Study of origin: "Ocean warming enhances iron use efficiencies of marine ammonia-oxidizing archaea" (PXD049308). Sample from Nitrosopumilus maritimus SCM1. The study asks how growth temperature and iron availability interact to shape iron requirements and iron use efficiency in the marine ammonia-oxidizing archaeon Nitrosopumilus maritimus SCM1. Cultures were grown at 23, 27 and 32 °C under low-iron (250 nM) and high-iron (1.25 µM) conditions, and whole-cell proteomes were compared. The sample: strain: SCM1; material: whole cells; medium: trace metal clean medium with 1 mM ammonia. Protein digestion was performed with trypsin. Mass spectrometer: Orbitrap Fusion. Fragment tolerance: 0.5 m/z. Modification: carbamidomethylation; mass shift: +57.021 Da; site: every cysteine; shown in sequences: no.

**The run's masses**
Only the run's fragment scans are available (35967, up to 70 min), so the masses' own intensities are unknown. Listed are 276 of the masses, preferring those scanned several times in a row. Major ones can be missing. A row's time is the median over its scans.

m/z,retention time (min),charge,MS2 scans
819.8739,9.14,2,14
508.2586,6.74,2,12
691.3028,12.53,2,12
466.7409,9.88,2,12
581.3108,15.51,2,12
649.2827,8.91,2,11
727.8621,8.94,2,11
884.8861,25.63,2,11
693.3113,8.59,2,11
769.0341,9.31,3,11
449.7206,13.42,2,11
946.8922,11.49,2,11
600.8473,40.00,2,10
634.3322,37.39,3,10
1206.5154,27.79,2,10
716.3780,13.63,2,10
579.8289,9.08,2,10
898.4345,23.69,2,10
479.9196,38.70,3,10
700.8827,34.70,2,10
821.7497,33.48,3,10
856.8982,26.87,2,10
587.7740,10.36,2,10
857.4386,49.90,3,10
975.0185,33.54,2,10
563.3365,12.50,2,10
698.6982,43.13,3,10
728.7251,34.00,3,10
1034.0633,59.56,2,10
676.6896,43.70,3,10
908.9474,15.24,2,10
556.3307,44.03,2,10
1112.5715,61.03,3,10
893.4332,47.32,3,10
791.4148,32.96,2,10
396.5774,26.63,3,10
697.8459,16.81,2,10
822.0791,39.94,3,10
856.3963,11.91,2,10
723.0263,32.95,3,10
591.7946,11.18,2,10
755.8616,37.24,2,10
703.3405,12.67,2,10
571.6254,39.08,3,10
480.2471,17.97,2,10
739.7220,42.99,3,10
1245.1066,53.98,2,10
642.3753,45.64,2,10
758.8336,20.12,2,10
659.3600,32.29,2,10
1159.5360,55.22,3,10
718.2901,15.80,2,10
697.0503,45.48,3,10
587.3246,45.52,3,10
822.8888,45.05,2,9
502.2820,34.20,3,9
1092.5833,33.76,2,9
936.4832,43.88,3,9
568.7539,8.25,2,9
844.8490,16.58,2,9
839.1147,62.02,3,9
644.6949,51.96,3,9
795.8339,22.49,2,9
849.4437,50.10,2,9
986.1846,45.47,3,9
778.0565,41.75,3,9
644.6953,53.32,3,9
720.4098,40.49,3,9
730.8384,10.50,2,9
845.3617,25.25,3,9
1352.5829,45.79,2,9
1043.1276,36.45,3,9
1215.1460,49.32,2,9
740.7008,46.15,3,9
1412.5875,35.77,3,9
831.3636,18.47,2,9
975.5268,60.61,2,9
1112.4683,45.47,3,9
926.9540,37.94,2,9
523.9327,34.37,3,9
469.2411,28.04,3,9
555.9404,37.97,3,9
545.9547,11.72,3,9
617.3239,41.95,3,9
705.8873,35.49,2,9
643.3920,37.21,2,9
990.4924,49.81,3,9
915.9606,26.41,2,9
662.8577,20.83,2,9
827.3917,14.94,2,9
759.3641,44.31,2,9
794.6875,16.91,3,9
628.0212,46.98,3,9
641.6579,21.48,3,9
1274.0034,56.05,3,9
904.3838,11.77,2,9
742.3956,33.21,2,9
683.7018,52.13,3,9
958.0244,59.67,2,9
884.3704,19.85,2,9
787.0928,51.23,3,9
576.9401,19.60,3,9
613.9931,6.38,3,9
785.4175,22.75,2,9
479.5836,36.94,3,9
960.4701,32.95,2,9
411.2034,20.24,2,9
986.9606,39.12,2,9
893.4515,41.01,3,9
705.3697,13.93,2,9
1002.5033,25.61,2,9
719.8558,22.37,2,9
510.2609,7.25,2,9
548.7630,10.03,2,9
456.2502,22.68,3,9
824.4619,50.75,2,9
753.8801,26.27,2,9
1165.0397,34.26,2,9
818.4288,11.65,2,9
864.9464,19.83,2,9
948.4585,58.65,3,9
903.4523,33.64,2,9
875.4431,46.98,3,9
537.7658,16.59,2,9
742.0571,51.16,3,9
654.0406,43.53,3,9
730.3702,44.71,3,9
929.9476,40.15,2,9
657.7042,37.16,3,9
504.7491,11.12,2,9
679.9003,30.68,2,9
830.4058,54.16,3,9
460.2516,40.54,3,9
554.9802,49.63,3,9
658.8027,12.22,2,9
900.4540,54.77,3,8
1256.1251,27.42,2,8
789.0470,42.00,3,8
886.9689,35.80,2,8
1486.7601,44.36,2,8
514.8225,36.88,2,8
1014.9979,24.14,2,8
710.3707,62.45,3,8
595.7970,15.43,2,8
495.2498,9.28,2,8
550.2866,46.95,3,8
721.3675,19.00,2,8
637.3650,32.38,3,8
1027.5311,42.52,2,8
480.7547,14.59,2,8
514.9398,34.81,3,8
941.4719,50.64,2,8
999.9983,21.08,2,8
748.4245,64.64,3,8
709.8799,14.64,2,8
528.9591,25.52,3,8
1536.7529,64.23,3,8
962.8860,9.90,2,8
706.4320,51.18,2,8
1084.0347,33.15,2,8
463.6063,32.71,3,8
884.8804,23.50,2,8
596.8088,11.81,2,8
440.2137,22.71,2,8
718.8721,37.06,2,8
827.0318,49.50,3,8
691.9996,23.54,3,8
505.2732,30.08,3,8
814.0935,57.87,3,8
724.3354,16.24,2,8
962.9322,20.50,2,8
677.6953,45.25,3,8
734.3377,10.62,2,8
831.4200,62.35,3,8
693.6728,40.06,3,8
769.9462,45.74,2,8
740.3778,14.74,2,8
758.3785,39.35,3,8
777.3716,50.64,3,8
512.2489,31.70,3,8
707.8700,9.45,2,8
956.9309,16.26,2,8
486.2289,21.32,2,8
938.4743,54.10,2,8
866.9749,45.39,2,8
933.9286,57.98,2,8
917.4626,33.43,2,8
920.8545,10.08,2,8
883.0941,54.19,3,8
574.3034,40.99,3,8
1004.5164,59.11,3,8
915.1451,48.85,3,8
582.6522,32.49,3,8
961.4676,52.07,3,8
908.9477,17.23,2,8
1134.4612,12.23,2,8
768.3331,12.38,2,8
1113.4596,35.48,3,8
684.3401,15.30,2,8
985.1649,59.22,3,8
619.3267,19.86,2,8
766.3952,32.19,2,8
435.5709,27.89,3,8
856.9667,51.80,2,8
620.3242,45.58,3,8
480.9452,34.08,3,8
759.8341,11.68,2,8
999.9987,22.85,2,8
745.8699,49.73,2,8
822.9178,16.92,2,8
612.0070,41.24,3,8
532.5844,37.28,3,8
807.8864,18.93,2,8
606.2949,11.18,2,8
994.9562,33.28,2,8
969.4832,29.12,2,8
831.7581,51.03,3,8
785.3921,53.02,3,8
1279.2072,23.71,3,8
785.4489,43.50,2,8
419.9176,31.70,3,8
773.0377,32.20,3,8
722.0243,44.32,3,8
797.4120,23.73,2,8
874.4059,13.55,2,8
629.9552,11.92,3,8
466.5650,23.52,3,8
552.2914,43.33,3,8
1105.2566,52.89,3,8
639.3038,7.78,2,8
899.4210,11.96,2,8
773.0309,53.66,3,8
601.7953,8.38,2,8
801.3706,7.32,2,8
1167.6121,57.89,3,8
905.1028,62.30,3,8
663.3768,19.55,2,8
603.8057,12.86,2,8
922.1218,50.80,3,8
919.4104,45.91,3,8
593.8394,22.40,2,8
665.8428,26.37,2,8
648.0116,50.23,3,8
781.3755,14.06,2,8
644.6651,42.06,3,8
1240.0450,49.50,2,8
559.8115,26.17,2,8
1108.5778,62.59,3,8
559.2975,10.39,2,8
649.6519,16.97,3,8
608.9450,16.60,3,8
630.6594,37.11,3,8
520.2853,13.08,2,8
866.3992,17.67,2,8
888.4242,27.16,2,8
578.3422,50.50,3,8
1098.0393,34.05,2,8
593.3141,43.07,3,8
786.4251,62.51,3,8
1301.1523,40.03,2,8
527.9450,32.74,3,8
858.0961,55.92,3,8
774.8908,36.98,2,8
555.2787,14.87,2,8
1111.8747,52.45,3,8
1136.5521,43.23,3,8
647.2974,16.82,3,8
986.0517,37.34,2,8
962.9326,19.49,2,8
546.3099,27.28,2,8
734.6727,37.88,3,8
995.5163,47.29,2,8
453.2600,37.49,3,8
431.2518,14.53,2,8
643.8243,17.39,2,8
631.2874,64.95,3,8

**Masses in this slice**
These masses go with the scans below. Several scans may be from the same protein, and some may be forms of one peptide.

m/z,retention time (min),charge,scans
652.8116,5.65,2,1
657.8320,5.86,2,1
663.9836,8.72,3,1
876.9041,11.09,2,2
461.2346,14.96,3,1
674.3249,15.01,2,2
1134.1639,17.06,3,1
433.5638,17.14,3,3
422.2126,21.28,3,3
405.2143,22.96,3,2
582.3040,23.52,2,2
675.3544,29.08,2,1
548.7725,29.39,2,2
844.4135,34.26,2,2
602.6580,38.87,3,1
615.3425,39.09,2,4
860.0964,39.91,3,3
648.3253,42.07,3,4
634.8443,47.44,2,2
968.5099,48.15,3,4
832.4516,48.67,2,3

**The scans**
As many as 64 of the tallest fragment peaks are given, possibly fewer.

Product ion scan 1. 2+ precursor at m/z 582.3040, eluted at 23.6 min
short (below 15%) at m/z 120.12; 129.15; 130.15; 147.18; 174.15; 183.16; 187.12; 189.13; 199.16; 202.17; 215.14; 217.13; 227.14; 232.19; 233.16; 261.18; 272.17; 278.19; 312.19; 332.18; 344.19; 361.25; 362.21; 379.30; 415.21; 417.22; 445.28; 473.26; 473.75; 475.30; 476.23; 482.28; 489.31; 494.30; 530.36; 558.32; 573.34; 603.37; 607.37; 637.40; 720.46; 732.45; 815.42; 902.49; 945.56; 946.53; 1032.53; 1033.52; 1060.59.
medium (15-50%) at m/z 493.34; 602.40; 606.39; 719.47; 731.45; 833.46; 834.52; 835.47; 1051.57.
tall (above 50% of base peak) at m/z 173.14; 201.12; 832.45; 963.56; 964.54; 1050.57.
Proposed peptide: LSEDIINTMK [very strong, 99%]
From: Leucine--tRNA ligase (leuS, A9A564)
Fragment matches: {"129.15": "y1-H2O", "147.18": "y1", "173.14": "a2", "183.16": "b2-H2O", "201.12": "b2", "261.18": "y2-NH3", "278.19": "y2", "312.19": "b3-H2O", "361.25": "y3-H2O", "379.30": "y3", "417.22": "a4", "445.28": "b4", "475.30": "y4-H2O", "482.28": "y8++", "493.34": "y4", "494.30": "y4 iso1", "530.36": "a5", "558.32": "b5", "573.34": "prec-H2O++", "606.39": "y5", "607.37": "y5 iso1", "719.47": "y6", "720.46": "y6 iso1", "834.52": "y7", "835.47": "y7 iso1", "945.56": "y8-H2O", "963.56": "y8", "964.54": "y8 iso1", "1032.53": "y9-H2O", "1050.57": "y9", "1051.57": "y9 iso1"}

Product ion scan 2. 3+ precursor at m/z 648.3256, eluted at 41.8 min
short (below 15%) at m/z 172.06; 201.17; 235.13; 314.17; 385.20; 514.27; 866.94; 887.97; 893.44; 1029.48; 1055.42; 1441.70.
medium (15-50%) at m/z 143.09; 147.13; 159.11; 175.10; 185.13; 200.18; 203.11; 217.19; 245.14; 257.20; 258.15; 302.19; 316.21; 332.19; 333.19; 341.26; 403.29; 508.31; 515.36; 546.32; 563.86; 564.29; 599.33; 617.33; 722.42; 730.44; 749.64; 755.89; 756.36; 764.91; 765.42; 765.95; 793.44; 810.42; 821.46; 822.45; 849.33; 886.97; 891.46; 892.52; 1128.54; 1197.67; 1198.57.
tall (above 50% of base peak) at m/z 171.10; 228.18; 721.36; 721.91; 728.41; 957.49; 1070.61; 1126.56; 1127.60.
Proposed peptide: VAMLSPFAPHVAEEMWK [very strong, 99%]
From: Leucine--tRNA ligase (leuS, A9A564)
Fragment matches: {"143.09": "a2", "147.13": "y1", "159.11": "immonium W", "171.10": "b2", "302.19": "b3", "515.36": "y8++", "563.86": "y9++", "599.33": "b6 or y10++", "721.36": "y12++", "728.41": "b7-H2O", "764.91": "y13++", "793.44": "y6", "821.46": "y14++", "886.97": "y15++", "1029.48": "y8", "1126.56": "y9", "1127.60": "y9 iso1", "1197.67": "y10", "1441.70": "y12"}

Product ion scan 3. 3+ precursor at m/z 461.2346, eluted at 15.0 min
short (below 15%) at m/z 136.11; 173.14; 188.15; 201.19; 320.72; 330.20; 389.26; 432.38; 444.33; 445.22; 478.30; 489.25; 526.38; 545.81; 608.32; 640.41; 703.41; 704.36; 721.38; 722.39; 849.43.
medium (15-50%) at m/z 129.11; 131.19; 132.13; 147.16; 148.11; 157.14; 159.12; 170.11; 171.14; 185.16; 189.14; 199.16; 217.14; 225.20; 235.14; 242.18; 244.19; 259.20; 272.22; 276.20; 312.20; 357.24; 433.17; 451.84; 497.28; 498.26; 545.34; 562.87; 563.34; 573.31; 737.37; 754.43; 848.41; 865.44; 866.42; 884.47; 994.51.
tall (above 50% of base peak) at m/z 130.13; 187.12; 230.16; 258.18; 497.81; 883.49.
Proposed peptide: AWLQENNHLEK [very strong, 99%]
From: Leucine--tRNA ligase (leuS, A9A564)
Fragment matches: {"129.11": "y1-H2O", "147.16": "y1", "159.12": "immonium W", "230.16": "a2", "258.18": "b2", "276.20": "y2", "320.72": "y5++", "389.26": "y3", "497.28": "b8++", "526.38": "y4", "562.87": "y9++", "640.41": "y5", "754.43": "y6", "883.49": "y7", "884.47": "y7 iso1"}

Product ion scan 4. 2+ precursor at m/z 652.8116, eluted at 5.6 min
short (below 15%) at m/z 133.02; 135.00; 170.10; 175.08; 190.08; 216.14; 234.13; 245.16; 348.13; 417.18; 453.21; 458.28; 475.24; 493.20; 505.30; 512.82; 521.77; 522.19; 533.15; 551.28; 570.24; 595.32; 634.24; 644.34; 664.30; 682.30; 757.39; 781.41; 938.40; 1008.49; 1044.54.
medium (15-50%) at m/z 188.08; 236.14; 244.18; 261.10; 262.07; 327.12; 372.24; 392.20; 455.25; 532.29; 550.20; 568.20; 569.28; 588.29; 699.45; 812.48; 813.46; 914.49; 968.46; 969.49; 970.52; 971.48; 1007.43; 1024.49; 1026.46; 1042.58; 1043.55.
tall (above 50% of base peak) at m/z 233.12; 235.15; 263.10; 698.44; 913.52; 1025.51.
Proposed peptide: DFETNPNDKPK [very strong, 99%]
From: Leucine--tRNA ligase (leuS, A9A564)
Fragment matches: {"235.15": "a2", "244.18": "y2", "263.10": "b2", "372.24": "y3", "392.20": "b3", "475.24": "b4-H2O", "493.20": "b4", "521.77": "y9++", "595.32": "y10++", "698.44": "y6", "699.45": "y6 iso1", "812.48": "y7", "813.46": "y7 iso1", "913.52": "y8", "914.49": "y8 iso1", "1025.51": "y9-NH3", "1026.46": "y9-NH3 iso1", "1042.58": "y9", "1043.55": "b9-H2O", "1044.54": "b9-H2O iso1"}

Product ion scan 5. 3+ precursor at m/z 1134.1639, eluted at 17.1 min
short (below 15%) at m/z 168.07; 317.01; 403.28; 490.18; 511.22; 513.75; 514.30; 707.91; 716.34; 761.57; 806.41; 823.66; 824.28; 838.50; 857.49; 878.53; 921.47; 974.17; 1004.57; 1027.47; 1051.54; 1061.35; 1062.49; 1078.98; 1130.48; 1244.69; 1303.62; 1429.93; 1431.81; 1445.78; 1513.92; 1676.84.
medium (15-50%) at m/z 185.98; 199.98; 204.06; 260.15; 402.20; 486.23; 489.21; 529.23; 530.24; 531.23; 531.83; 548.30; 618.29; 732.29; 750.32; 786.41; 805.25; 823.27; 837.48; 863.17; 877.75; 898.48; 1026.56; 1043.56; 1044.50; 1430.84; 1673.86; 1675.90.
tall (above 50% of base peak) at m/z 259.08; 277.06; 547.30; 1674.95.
Proposed peptide: unknown

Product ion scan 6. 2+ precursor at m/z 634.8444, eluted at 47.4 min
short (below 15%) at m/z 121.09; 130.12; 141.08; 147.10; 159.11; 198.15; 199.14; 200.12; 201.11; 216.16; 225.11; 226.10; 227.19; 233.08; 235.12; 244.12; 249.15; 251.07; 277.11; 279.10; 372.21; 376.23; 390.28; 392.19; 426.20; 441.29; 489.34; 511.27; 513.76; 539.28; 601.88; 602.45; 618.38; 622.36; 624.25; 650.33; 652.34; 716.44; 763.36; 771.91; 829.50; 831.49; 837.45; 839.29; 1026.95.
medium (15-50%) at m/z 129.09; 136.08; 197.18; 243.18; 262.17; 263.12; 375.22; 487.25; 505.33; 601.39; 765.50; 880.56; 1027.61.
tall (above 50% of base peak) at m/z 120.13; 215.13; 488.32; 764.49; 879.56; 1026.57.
Proposed peptide: ELFDYLLLDK [very strong, 99%]
From: Leucine--tRNA ligase (leuS, A9A564)
Fragment matches: {"120.13": "immonium F", "129.09": "y1-H2O", "136.08": "immonium Y", "147.10": "y1", "215.13": "a2", "225.11": "b2-H2O", "243.18": "b2", "262.17": "y2", "372.21": "b3-H2O", "375.22": "y3", "376.23": "y3 iso1", "390.28": "b3", "487.25": "b4-H2O", "488.32": "y4", "489.34": "y4 iso1", "505.33": "b4", "513.76": "y8++", "601.39": "y5", "650.33": "b5-H2O", "763.36": "b6-H2O", "764.49": "y6", "765.50": "y6 iso1", "879.56": "y7", "880.56": "y7 iso1", "1026.57": "y8"}

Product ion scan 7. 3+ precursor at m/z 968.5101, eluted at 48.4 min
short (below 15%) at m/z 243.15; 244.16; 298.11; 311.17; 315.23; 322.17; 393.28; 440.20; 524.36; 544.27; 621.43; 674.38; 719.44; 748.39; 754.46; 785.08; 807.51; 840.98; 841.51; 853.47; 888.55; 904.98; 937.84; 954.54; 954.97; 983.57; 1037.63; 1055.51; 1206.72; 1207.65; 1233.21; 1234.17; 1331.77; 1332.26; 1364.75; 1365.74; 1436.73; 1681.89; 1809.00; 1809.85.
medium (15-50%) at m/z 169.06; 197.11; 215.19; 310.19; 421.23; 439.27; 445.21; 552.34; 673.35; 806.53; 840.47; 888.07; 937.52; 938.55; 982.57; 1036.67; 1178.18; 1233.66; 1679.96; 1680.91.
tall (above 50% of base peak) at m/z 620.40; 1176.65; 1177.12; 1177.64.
Proposed peptide: EIPVLPAEFVEPSMGTGLVMSVPAHAPK [very strong, 99%]
From: Leucine--tRNA ligase (leuS, A9A564)
Fragment matches: {"215.19": "a2", "243.15": "b2", "244.16": "y2", "315.23": "y3", "322.17": "b3-H2O", "421.23": "b4-H2O", "439.27": "b4", "440.20": "b4 iso1", "524.36": "a5", "552.34": "b5", "620.40": "y6", "621.43": "y6 iso1", "719.44": "y7", "748.39": "y15++", "785.08": "y23+++", "806.53": "y8", "807.51": "y8 iso1", "840.47": "y17++ or b16-H2O++", "888.07": "y26+++", "904.98": "y18++", "937.52": "y9", "954.97": "y19++", "1036.67": "y10", "1037.63": "y10 iso1", "1176.65": "y23++", "1206.72": "y12", "1207.65": "y12 iso1", "1233.21": "y24++", "1364.75": "y14", "1679.96": "y17", "1680.91": "y17 iso1", "1809.00": "y18", "1809.85": "y18 iso1"}

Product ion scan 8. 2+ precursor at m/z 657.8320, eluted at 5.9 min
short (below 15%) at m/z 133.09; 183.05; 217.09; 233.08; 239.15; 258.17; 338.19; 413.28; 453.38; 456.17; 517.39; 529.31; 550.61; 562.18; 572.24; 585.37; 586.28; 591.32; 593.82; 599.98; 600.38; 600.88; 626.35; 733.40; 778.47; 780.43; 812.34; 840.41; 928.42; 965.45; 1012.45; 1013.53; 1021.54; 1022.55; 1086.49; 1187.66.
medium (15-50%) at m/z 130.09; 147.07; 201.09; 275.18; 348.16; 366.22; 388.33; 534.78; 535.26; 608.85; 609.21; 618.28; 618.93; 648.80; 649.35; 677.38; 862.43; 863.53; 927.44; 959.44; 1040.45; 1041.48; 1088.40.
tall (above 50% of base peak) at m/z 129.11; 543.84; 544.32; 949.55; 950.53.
Proposed peptide: DLHSESEEIKK [very strong, 99%]
From: Leucine--tRNA ligase (leuS, A9A564)
Fragment matches: {"129.11": "y1-H2O", "147.07": "y1", "201.09": "a2", "258.17": "y2-NH3", "275.18": "y2", "338.19": "a3", "348.16": "b3-H2O", "366.22": "b3", "388.33": "y3", "517.39": "y4", "534.78": "y9-H2O++", "543.84": "y9++", "600.38": "y10++", "648.80": "prec-H2O++", "733.40": "y6", "862.43": "y7", "863.53": "y7 iso1", "927.44": "b8", "928.42": "b8 iso1", "949.55": "y8", "950.53": "y8 iso1", "1012.45": "a9", "1040.45": "b9", "1041.48": "b9 iso1", "1086.49": "y9"}

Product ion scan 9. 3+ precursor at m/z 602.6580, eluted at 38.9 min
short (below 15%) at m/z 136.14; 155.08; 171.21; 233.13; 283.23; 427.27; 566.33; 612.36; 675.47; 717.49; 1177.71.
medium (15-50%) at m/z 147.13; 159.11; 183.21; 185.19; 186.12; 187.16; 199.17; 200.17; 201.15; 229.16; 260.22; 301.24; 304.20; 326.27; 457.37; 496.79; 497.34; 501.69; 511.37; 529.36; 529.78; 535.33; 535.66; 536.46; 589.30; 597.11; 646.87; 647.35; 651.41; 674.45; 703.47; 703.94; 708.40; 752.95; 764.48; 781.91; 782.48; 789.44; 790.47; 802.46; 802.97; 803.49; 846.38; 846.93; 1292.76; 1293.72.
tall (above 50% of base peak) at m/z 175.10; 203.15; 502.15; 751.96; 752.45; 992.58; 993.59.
Proposed peptide: AMTPIDGKPMIDYIIK [very strong, 99%]
From: Nucleotidyl transferase (Nmar_0424, A9A5C1)
Fragment matches: {"136.14": "immonium Y", "147.13": "y1", "175.10": "a2", "185.19": "b2-H2O", "187.16": "y3++", "203.15": "b2", "260.22": "y2", "304.20": "b3", "326.27": "y5++", "496.79": "y8++", "501.69": "y13+++", "535.66": "y14+++", "589.30": "y10++", "646.87": "y11++", "651.41": "y5", "703.47": "y12++", "708.40": "b13-H2O++", "717.49": "b13++", "751.96": "y13++", "764.48": "y6", "802.46": "y14++", "992.58": "y8", "993.59": "y8 iso1", "1177.71": "y10", "1292.76": "y11", "1293.72": "y11 iso1"}

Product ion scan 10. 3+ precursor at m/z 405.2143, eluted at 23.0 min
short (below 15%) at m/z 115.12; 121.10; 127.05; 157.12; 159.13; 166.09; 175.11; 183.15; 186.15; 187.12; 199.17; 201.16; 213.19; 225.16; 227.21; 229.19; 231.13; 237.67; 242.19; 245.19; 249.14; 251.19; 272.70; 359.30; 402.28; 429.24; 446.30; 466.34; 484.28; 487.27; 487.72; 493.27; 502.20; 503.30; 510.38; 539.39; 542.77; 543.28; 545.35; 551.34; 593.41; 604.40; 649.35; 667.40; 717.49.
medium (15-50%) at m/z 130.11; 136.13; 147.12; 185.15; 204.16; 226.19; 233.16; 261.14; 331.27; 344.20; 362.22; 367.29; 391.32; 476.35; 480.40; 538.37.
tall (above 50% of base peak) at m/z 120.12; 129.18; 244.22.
Proposed peptide: GKPYTEFFPK [very strong, 99%]
From: Nucleotidyl transferase (Nmar_0424, A9A5C1)
Fragment matches: {"120.12": "immonium F", "129.18": "y1-H2O", "136.13": "immonium Y", "147.12": "y1", "226.19": "y2-H2O", "244.22": "y2", "391.32": "y3", "429.24": "b4-NH3", "446.30": "b4", "466.34": "y7++", "538.37": "y4", "539.39": "y4 iso1", "667.40": "y5"}

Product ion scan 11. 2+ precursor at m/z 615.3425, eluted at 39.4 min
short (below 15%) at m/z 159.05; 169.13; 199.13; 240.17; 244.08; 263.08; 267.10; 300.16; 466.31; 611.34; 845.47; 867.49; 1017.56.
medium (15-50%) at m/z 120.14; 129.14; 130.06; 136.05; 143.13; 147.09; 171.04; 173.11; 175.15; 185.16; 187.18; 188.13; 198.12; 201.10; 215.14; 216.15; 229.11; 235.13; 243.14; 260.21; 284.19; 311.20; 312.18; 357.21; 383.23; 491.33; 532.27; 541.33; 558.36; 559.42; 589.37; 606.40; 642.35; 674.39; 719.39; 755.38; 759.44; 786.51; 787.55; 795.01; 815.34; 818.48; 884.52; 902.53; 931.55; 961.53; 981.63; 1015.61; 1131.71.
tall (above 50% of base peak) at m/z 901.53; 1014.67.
Proposed peptide: NTIDDIANIIK [very strong, 99%]
From: Leucine--tRNA ligase (leuS, A9A564)
Fragment matches: {"129.14": "y1-H2O", "147.09": "y1", "188.13": "a2", "198.12": "b2-H2O", "216.15": "b2", "260.21": "y2", "311.20": "b3-H2O", "312.18": "b3-NH3", "541.33": "y5-NH3 or b5-H2O", "558.36": "y5", "606.40": "prec-H2O++", "786.51": "y7", "787.55": "y7 iso1", "884.52": "y8-NH3", "901.53": "y8", "902.53": "y8 iso1", "1014.67": "y9", "1015.61": "y9 iso1"}

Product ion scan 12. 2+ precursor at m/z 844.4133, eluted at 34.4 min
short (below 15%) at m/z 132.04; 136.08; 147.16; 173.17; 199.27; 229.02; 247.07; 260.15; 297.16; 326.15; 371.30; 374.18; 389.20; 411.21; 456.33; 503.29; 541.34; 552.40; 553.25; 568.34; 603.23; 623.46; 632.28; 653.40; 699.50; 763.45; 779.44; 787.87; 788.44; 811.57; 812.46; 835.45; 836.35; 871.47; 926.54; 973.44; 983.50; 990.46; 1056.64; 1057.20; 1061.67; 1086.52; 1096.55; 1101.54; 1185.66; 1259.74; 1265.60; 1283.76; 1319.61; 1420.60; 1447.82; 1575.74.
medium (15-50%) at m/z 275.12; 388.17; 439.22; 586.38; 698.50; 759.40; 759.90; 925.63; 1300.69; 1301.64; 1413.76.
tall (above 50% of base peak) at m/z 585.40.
Proposed peptide: NCLDEMNILPNNIK [very strong, 99%]
From: Leucine--tRNA ligase (leuS, A9A564)
Fragment matches: {"147.16": "y1", "247.07": "a2", "260.15": "y2", "275.12": "b2", "371.30": "b3-NH3", "374.18": "y3", "388.17": "b3", "503.29": "b4", "568.34": "y5-NH3", "585.40": "y5", "586.38": "y5 iso1", "632.28": "b5", "698.50": "y6", "699.50": "y6 iso1", "763.45": "b6", "787.87": "y13++", "811.57": "y7", "812.46": "y7 iso1", "835.45": "prec-H2O++", "925.63": "y8", "926.54": "y8 iso1", "973.44": "b8-NH3", "990.46": "b8", "1056.64": "y9", "1086.52": "b9-NH3", "1185.66": "y10", "1283.76": "y11-NH3", "1300.69": "y11", "1301.64": "y11 iso1", "1413.76": "y12"}

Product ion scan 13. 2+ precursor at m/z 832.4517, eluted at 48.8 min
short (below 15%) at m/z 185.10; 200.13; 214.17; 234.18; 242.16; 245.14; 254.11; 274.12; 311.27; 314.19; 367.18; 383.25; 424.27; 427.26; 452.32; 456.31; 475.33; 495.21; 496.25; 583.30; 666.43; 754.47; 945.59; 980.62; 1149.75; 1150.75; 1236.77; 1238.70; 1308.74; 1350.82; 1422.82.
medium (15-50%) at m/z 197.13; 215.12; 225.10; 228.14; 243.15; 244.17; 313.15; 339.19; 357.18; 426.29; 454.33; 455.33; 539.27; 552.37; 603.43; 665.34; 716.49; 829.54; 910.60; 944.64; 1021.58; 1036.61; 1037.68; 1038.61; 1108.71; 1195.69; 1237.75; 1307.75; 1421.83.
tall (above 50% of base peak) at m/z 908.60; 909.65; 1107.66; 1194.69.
Proposed peptide: EINLSYDILQQLSK [very strong, 99%]
From: Nucleotidyl transferase (Nmar_0424, A9A5C1)
Fragment matches: {"215.12": "a2", "225.10": "b2-H2O", "234.18": "y2", "243.15": "b2", "339.19": "b3-H2O", "357.18": "b3", "452.32": "b4-H2O", "475.33": "y4", "539.27": "b5-H2O", "603.43": "y5", "716.49": "y6", "829.54": "y7", "944.64": "y8", "945.59": "y8 iso1", "1107.66": "y9", "1108.71": "y9 iso1", "1194.69": "y10", "1195.69": "y10 iso1", "1307.75": "y11", "1308.74": "y11 iso1", "1421.83": "y12", "1422.82": "y12 iso1"}

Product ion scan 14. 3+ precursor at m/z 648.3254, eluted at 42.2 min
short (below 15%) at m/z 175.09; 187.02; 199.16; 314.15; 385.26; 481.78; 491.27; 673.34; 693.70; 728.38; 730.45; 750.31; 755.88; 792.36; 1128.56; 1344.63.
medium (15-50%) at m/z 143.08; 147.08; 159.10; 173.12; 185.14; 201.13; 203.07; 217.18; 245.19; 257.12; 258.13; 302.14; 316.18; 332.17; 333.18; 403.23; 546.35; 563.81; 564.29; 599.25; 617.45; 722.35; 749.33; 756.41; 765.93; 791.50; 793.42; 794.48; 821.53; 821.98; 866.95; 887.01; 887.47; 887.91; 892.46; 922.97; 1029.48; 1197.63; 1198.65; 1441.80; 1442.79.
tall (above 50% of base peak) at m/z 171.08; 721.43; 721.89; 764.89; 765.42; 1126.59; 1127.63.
Same precursor as scan 2 and at about the same time. Shared peaks include that scan's y9, y9++, y10, y12, y12++, y13++, y14++ and y15++.
Proposed peptide: VAMLSPFAPHVAEEMWK [very strong, 99%]
From: Leucine--tRNA ligase (leuS, A9A564)
Fragment matches: {"143.08": "a2", "147.08": "y1", "159.10": "immonium W", "171.08": "b2", "302.14": "b3", "316.18": "y2-NH3", "333.18": "y2", "563.81": "y9++", "599.25": "y10++ or b6", "721.43": "y12++", "722.35": "y5", "728.38": "b7-H2O", "755.88": "y13-H2O++", "764.89": "y13++", "793.42": "y6", "794.48": "y6 iso1", "821.53": "y14++", "887.01": "y15++", "892.46": "y7", "1029.48": "y8", "1126.59": "y9", "1127.63": "y9 iso1", "1197.63": "y10", "1198.65": "y10 iso1", "1344.63": "y11", "1441.80": "y12"}

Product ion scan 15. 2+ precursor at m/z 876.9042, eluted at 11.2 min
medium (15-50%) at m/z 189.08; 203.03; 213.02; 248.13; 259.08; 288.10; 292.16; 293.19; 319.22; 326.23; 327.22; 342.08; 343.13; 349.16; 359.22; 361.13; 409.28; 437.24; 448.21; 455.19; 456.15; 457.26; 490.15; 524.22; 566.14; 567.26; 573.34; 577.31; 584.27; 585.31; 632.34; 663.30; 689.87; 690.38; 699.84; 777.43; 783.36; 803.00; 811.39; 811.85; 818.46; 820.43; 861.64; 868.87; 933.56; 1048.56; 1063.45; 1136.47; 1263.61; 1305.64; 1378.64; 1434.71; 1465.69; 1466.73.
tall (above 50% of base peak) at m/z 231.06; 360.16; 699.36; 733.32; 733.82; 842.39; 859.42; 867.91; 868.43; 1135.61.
Proposed peptide: MGVSDQSDDKLEEATK [very strong, 99%]
From: Leucine--tRNA ligase (leuS, A9A564)
Fragment matches: {"189.08": "b2", "248.13": "y2", "288.10": "b3", "319.22": "y3", "448.21": "y4", "490.15": "b5", "577.31": "y5", "632.34": "y11++", "689.87": "y12++", "690.38": "y6", "733.32": "y13++", "783.36": "y14++", "811.39": "y15++", "818.46": "y7", "820.43": "b8", "867.91": "prec-H2O++", "933.56": "y8", "1048.56": "y9", "1063.45": "b10", "1135.61": "y10", "1136.47": "y10 iso1", "1263.61": "y11", "1305.64": "b12", "1378.64": "y12", "1434.71": "b13", "1465.69": "y13", "1466.73": "y13 iso1"}

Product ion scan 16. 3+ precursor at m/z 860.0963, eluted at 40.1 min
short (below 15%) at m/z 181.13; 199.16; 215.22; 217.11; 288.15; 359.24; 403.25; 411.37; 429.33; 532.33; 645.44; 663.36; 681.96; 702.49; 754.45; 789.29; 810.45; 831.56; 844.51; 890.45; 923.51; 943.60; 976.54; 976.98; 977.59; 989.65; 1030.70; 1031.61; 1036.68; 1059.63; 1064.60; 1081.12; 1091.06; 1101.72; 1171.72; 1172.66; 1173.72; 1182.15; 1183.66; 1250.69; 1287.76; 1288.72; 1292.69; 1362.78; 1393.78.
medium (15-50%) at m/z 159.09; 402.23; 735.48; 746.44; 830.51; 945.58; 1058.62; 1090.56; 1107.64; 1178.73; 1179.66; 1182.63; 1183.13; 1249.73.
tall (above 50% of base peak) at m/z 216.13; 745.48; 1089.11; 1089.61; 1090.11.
Proposed peptide: SQWPEYSADKVDAASIQAEELLK [strong, 90%]
From: Leucine--tRNA ligase (leuS, A9A564)
Fragment matches: {"159.09": "immonium W", "199.16": "b2-NH3", "216.13": "b2", "402.23": "b3", "702.49": "y6", "830.51": "y7", "831.56": "y7 iso1", "943.60": "y8", "1030.70": "y9", "1031.61": "y9 iso1", "1064.60": "b9", "1089.11": "y20++", "1101.72": "y10", "1172.66": "y11", "1182.15": "y21++", "1287.76": "y12", "1288.72": "y12 iso1"}

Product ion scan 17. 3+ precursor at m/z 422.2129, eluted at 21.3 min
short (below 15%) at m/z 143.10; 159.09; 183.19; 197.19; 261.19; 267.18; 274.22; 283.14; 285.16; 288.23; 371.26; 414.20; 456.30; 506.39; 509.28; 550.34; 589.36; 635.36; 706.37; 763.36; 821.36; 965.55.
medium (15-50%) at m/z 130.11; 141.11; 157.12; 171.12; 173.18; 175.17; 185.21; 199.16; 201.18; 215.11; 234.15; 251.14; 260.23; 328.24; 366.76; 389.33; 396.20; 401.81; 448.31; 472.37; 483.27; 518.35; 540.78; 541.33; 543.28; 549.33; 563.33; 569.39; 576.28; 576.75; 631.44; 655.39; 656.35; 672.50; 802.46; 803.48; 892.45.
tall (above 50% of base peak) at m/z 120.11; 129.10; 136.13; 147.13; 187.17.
Proposed peptide: IADYFHEEIK [very strong, 99%]
From: Leucine--tRNA ligase (leuS, A9A564)
Fragment matches: {"120.11": "immonium F", "129.10": "y1-H2O", "136.13": "immonium Y", "147.13": "y1", "157.12": "a2", "185.21": "b2", "260.23": "y2", "328.24": "y5++", "371.26": "y3-H2O", "389.33": "y3", "401.81": "y6++", "483.27": "y7++", "518.35": "y4", "540.78": "y8++", "576.28": "y9++", "655.39": "y5", "656.35": "y5 iso1", "802.46": "y6", "803.48": "y6 iso1", "965.55": "y7"}

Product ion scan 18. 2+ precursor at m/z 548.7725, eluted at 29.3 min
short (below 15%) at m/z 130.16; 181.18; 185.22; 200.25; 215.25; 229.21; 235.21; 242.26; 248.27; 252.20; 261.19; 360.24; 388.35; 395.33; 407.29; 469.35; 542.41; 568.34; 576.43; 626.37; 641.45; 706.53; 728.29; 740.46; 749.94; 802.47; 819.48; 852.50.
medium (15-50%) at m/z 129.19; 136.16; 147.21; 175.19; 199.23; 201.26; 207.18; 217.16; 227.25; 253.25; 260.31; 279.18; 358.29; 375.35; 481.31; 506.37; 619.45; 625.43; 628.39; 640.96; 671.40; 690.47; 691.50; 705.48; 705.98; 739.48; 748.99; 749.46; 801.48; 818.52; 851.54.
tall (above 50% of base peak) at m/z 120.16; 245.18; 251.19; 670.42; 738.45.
Proposed peptide: DYQALMDLK [very strong, 99%]
From: Leucine--tRNA ligase (leuS, A9A564)
Fragment matches: {"129.19": "y1-H2O", "136.16": "immonium Y", "147.21": "y1", "242.26": "y2-H2O", "251.19": "a2", "260.31": "y2", "279.18": "b2", "358.29": "y3-NH3", "375.35": "y3", "407.29": "b3", "506.37": "y4", "619.45": "y5", "690.47": "y6", "691.50": "y6 iso1", "801.48": "y7-NH3", "802.47": "y7-NH3 iso1", "818.52": "y7", "819.48": "y7 iso1"}

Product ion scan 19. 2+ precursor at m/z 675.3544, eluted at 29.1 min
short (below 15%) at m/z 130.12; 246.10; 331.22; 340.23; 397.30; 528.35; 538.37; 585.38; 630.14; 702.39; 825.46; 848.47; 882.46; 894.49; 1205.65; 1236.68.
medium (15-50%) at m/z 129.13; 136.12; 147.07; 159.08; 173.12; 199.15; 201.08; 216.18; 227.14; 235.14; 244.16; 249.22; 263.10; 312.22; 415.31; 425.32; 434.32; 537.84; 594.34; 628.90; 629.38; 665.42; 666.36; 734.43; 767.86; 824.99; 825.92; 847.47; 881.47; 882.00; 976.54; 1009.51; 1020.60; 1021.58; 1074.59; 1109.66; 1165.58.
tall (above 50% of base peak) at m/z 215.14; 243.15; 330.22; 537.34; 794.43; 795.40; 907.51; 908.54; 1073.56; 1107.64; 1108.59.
Proposed peptide: LESLLEACSSLK [very strong, 99%]
From: Leucine--tRNA ligase (leuS, A9A564)
Fragment matches: {"129.13": "y1-H2O", "147.07": "y1", "215.14": "a2", "243.15": "b2", "312.22": "b3-H2O", "330.22": "b3", "415.31": "a4", "425.32": "b4-H2O", "434.32": "y4", "528.35": "a5", "594.34": "y5", "665.42": "y6", "794.43": "y7", "907.51": "y8", "908.54": "y8 iso1", "1020.60": "y9", "1021.58": "y9 iso1", "1107.64": "y10", "1108.59": "y10 iso1", "1236.68": "y11"}

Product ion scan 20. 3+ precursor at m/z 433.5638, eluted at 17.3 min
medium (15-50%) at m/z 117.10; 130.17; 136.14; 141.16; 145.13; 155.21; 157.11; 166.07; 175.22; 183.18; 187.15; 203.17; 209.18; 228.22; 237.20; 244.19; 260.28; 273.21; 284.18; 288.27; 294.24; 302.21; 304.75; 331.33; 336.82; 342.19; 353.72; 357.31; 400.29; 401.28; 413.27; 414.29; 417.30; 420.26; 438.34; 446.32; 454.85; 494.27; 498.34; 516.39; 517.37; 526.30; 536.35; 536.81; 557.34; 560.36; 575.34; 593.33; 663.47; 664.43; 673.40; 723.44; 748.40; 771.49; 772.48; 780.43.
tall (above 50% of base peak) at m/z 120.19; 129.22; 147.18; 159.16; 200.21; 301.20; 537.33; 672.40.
Proposed peptide: NIYHVPEDAIK [very strong, 99%]
From: Leucine--tRNA ligase (leuS, A9A564)
Fragment matches: {"129.22": "y1-H2O", "136.14": "immonium Y", "147.18": "y1", "200.21": "a2", "228.22": "b2", "260.28": "y2", "288.27": "y5++", "331.33": "y3", "336.82": "y6++", "446.32": "y4", "454.85": "y8++", "536.35": "y9++", "575.34": "y5", "672.40": "y6", "673.40": "y6 iso1", "771.49": "y7", "772.48": "y7 iso1"}

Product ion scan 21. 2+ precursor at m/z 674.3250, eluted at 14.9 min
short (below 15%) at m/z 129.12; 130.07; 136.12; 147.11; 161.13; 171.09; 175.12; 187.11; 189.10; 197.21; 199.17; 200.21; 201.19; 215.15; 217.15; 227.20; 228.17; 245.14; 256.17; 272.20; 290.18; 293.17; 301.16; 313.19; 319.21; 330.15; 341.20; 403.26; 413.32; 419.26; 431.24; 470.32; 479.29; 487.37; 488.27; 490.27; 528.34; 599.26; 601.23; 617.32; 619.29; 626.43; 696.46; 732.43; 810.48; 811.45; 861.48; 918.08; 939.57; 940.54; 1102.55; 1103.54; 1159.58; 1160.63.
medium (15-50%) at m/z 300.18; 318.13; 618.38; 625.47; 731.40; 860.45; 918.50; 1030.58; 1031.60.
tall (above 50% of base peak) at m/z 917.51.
Proposed peptide: TSEIGELQAEDR [very strong, 99%]
From: Leucine--tRNA ligase (leuS, A9A564)
Fragment matches: {"161.13": "a2", "171.09": "b2-H2O", "175.12": "y1", "189.10": "b2", "272.20": "y2-H2O", "300.18": "b3-H2O", "318.13": "b3", "403.26": "a4", "413.32": "b4-H2O", "419.26": "y3", "431.24": "b4", "470.32": "b5-H2O", "488.27": "b5", "490.27": "y4", "599.26": "b6-H2O", "601.23": "y5-NH3", "617.32": "b6", "618.38": "y5", "619.29": "y5 iso1", "731.40": "y6", "732.43": "y6 iso1", "860.45": "y7", "861.48": "y7 iso1", "917.51": "y8", "1030.58": "y9", "1031.60": "y9 iso1", "1159.58": "y10", "1160.63": "y10 iso1"}

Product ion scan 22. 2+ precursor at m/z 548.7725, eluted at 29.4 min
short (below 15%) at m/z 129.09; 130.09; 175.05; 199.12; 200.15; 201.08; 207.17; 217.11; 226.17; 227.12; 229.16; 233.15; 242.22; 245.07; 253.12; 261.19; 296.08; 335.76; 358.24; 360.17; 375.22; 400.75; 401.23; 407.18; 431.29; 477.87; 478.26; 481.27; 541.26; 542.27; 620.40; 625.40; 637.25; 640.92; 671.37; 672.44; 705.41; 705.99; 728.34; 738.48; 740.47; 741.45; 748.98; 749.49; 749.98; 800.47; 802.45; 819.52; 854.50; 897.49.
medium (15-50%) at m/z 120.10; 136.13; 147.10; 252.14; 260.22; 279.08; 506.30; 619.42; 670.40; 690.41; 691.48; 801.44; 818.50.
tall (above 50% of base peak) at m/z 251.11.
Same precursor as scan 18 and at about the same time. The peaks in common include that scan's b3, y1, y2, y3, y4, y5, y6 and y7.
Proposed peptide: DYQALMDLK [very strong, 99%]
From: Leucine--tRNA ligase (leuS, A9A564)
Fragment matches: {"129.09": "y1-H2O", "136.13": "immonium Y", "147.10": "y1", "242.22": "y2-H2O", "251.11": "a2", "260.22": "y2", "279.08": "b2", "358.24": "y3-NH3", "375.22": "y3", "407.18": "b3", "478.26": "b4", "506.30": "y4", "619.42": "y5", "620.40": "y5 iso1", "690.41": "y6", "691.48": "y6 iso1", "705.41": "b6-NH3", "800.47": "y7-H2O", "801.44": "y7-NH3", "802.45": "y7-NH3 iso1", "818.50": "y7", "819.52": "y7 iso1"}

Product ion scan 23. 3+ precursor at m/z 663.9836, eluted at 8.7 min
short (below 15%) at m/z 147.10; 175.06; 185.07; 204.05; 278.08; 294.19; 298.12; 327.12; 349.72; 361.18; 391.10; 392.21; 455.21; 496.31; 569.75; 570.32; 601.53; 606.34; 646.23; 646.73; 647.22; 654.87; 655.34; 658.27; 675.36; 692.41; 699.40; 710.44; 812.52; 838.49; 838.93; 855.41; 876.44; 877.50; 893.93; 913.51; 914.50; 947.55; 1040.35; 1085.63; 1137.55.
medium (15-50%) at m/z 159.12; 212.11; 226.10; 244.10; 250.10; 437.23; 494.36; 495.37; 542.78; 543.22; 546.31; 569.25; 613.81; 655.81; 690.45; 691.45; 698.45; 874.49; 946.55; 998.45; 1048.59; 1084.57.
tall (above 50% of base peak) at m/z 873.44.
Compared with scan 4, the neutral mass is about 685.32 Da heavier. Recurring here: scan 4's y2, y6, y7 and y8.
Proposed peptide: WQENKDFETNPNDKPK [strong, 90%]
From: Leucine--tRNA ligase (leuS, A9A564)
Fragment matches: {"147.10": "y1", "159.12": "immonium W", "226.10": "y2-H2O", "244.10": "y2", "298.12": "b2-NH3", "349.72": "y6++", "601.53": "y5", "646.73": "b10++", "698.45": "y6", "699.40": "y6 iso1", "812.52": "y7", "838.49": "y14++", "873.44": "b14++", "913.51": "y8", "914.50": "y8 iso1"}

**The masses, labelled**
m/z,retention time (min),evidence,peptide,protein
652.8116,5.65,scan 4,DFETNPNDKPK,leuS
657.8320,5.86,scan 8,DLHSESEEIKK,leuS
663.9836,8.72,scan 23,WQENKDFETNPNDKPK,leuS
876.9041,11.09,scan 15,MGVSDQSDDKLEEATK,leuS
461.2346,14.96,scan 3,AWLQENNHLEK,leuS
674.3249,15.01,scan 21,TSEIGELQAEDR,leuS
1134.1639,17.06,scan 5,no label,-
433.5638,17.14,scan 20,NIYHVPEDAIK,leuS
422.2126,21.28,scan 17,IADYFHEEIK,leuS
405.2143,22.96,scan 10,GKPYTEFFPK,Nucleotidyl transferase (A9A5C1)
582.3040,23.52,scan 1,LSEDIINTMK,leuS
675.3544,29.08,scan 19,LESLLEACSSLK,leuS
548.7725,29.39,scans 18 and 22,DYQALMDLK,leuS
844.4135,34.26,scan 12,NCLDEMNILPNNIK,leuS
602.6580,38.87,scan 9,AMTPIDGKPMIDYIIK,Nucleotidyl transferase (A9A5C1)
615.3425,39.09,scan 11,NTIDDIANIIK,leuS
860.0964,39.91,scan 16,SQWPEYSADKVDAASIQAEELLK,leuS
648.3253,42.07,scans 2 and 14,VAMLSPFAPHVAEEMWK,leuS
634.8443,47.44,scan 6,ELFDYLLLDK,leuS
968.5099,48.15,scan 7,EIPVLPAEFVEPSMGTGLVMSVPAHAPK,leuS
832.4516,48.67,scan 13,EINLSYDILQQLSK,Nucleotidyl transferase (A9A5C1)

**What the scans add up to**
- Scans 1, 2, 3, 4, 6, 7, 8, 11, 12, 14, 15, 16, 17, 18, 19, 20, 21, 22 and 23: 17 peptides of Leucine--tRNA ligase (leuS, A9A564). These scans cover residues 16-31, 103-113, 121-130, 290-326, 359-374, 407-417, 458-471, 536-545, 557-566, 672-695, 759-775, 786-819 and 885-895 of its 955 residues.
- Scans 9, 10 and 13: 3 peptides of Nucleotidyl transferase (Nmar_0424, A9A5C1). These scans cover residues 14-39 and 187-200 of its 239 residues.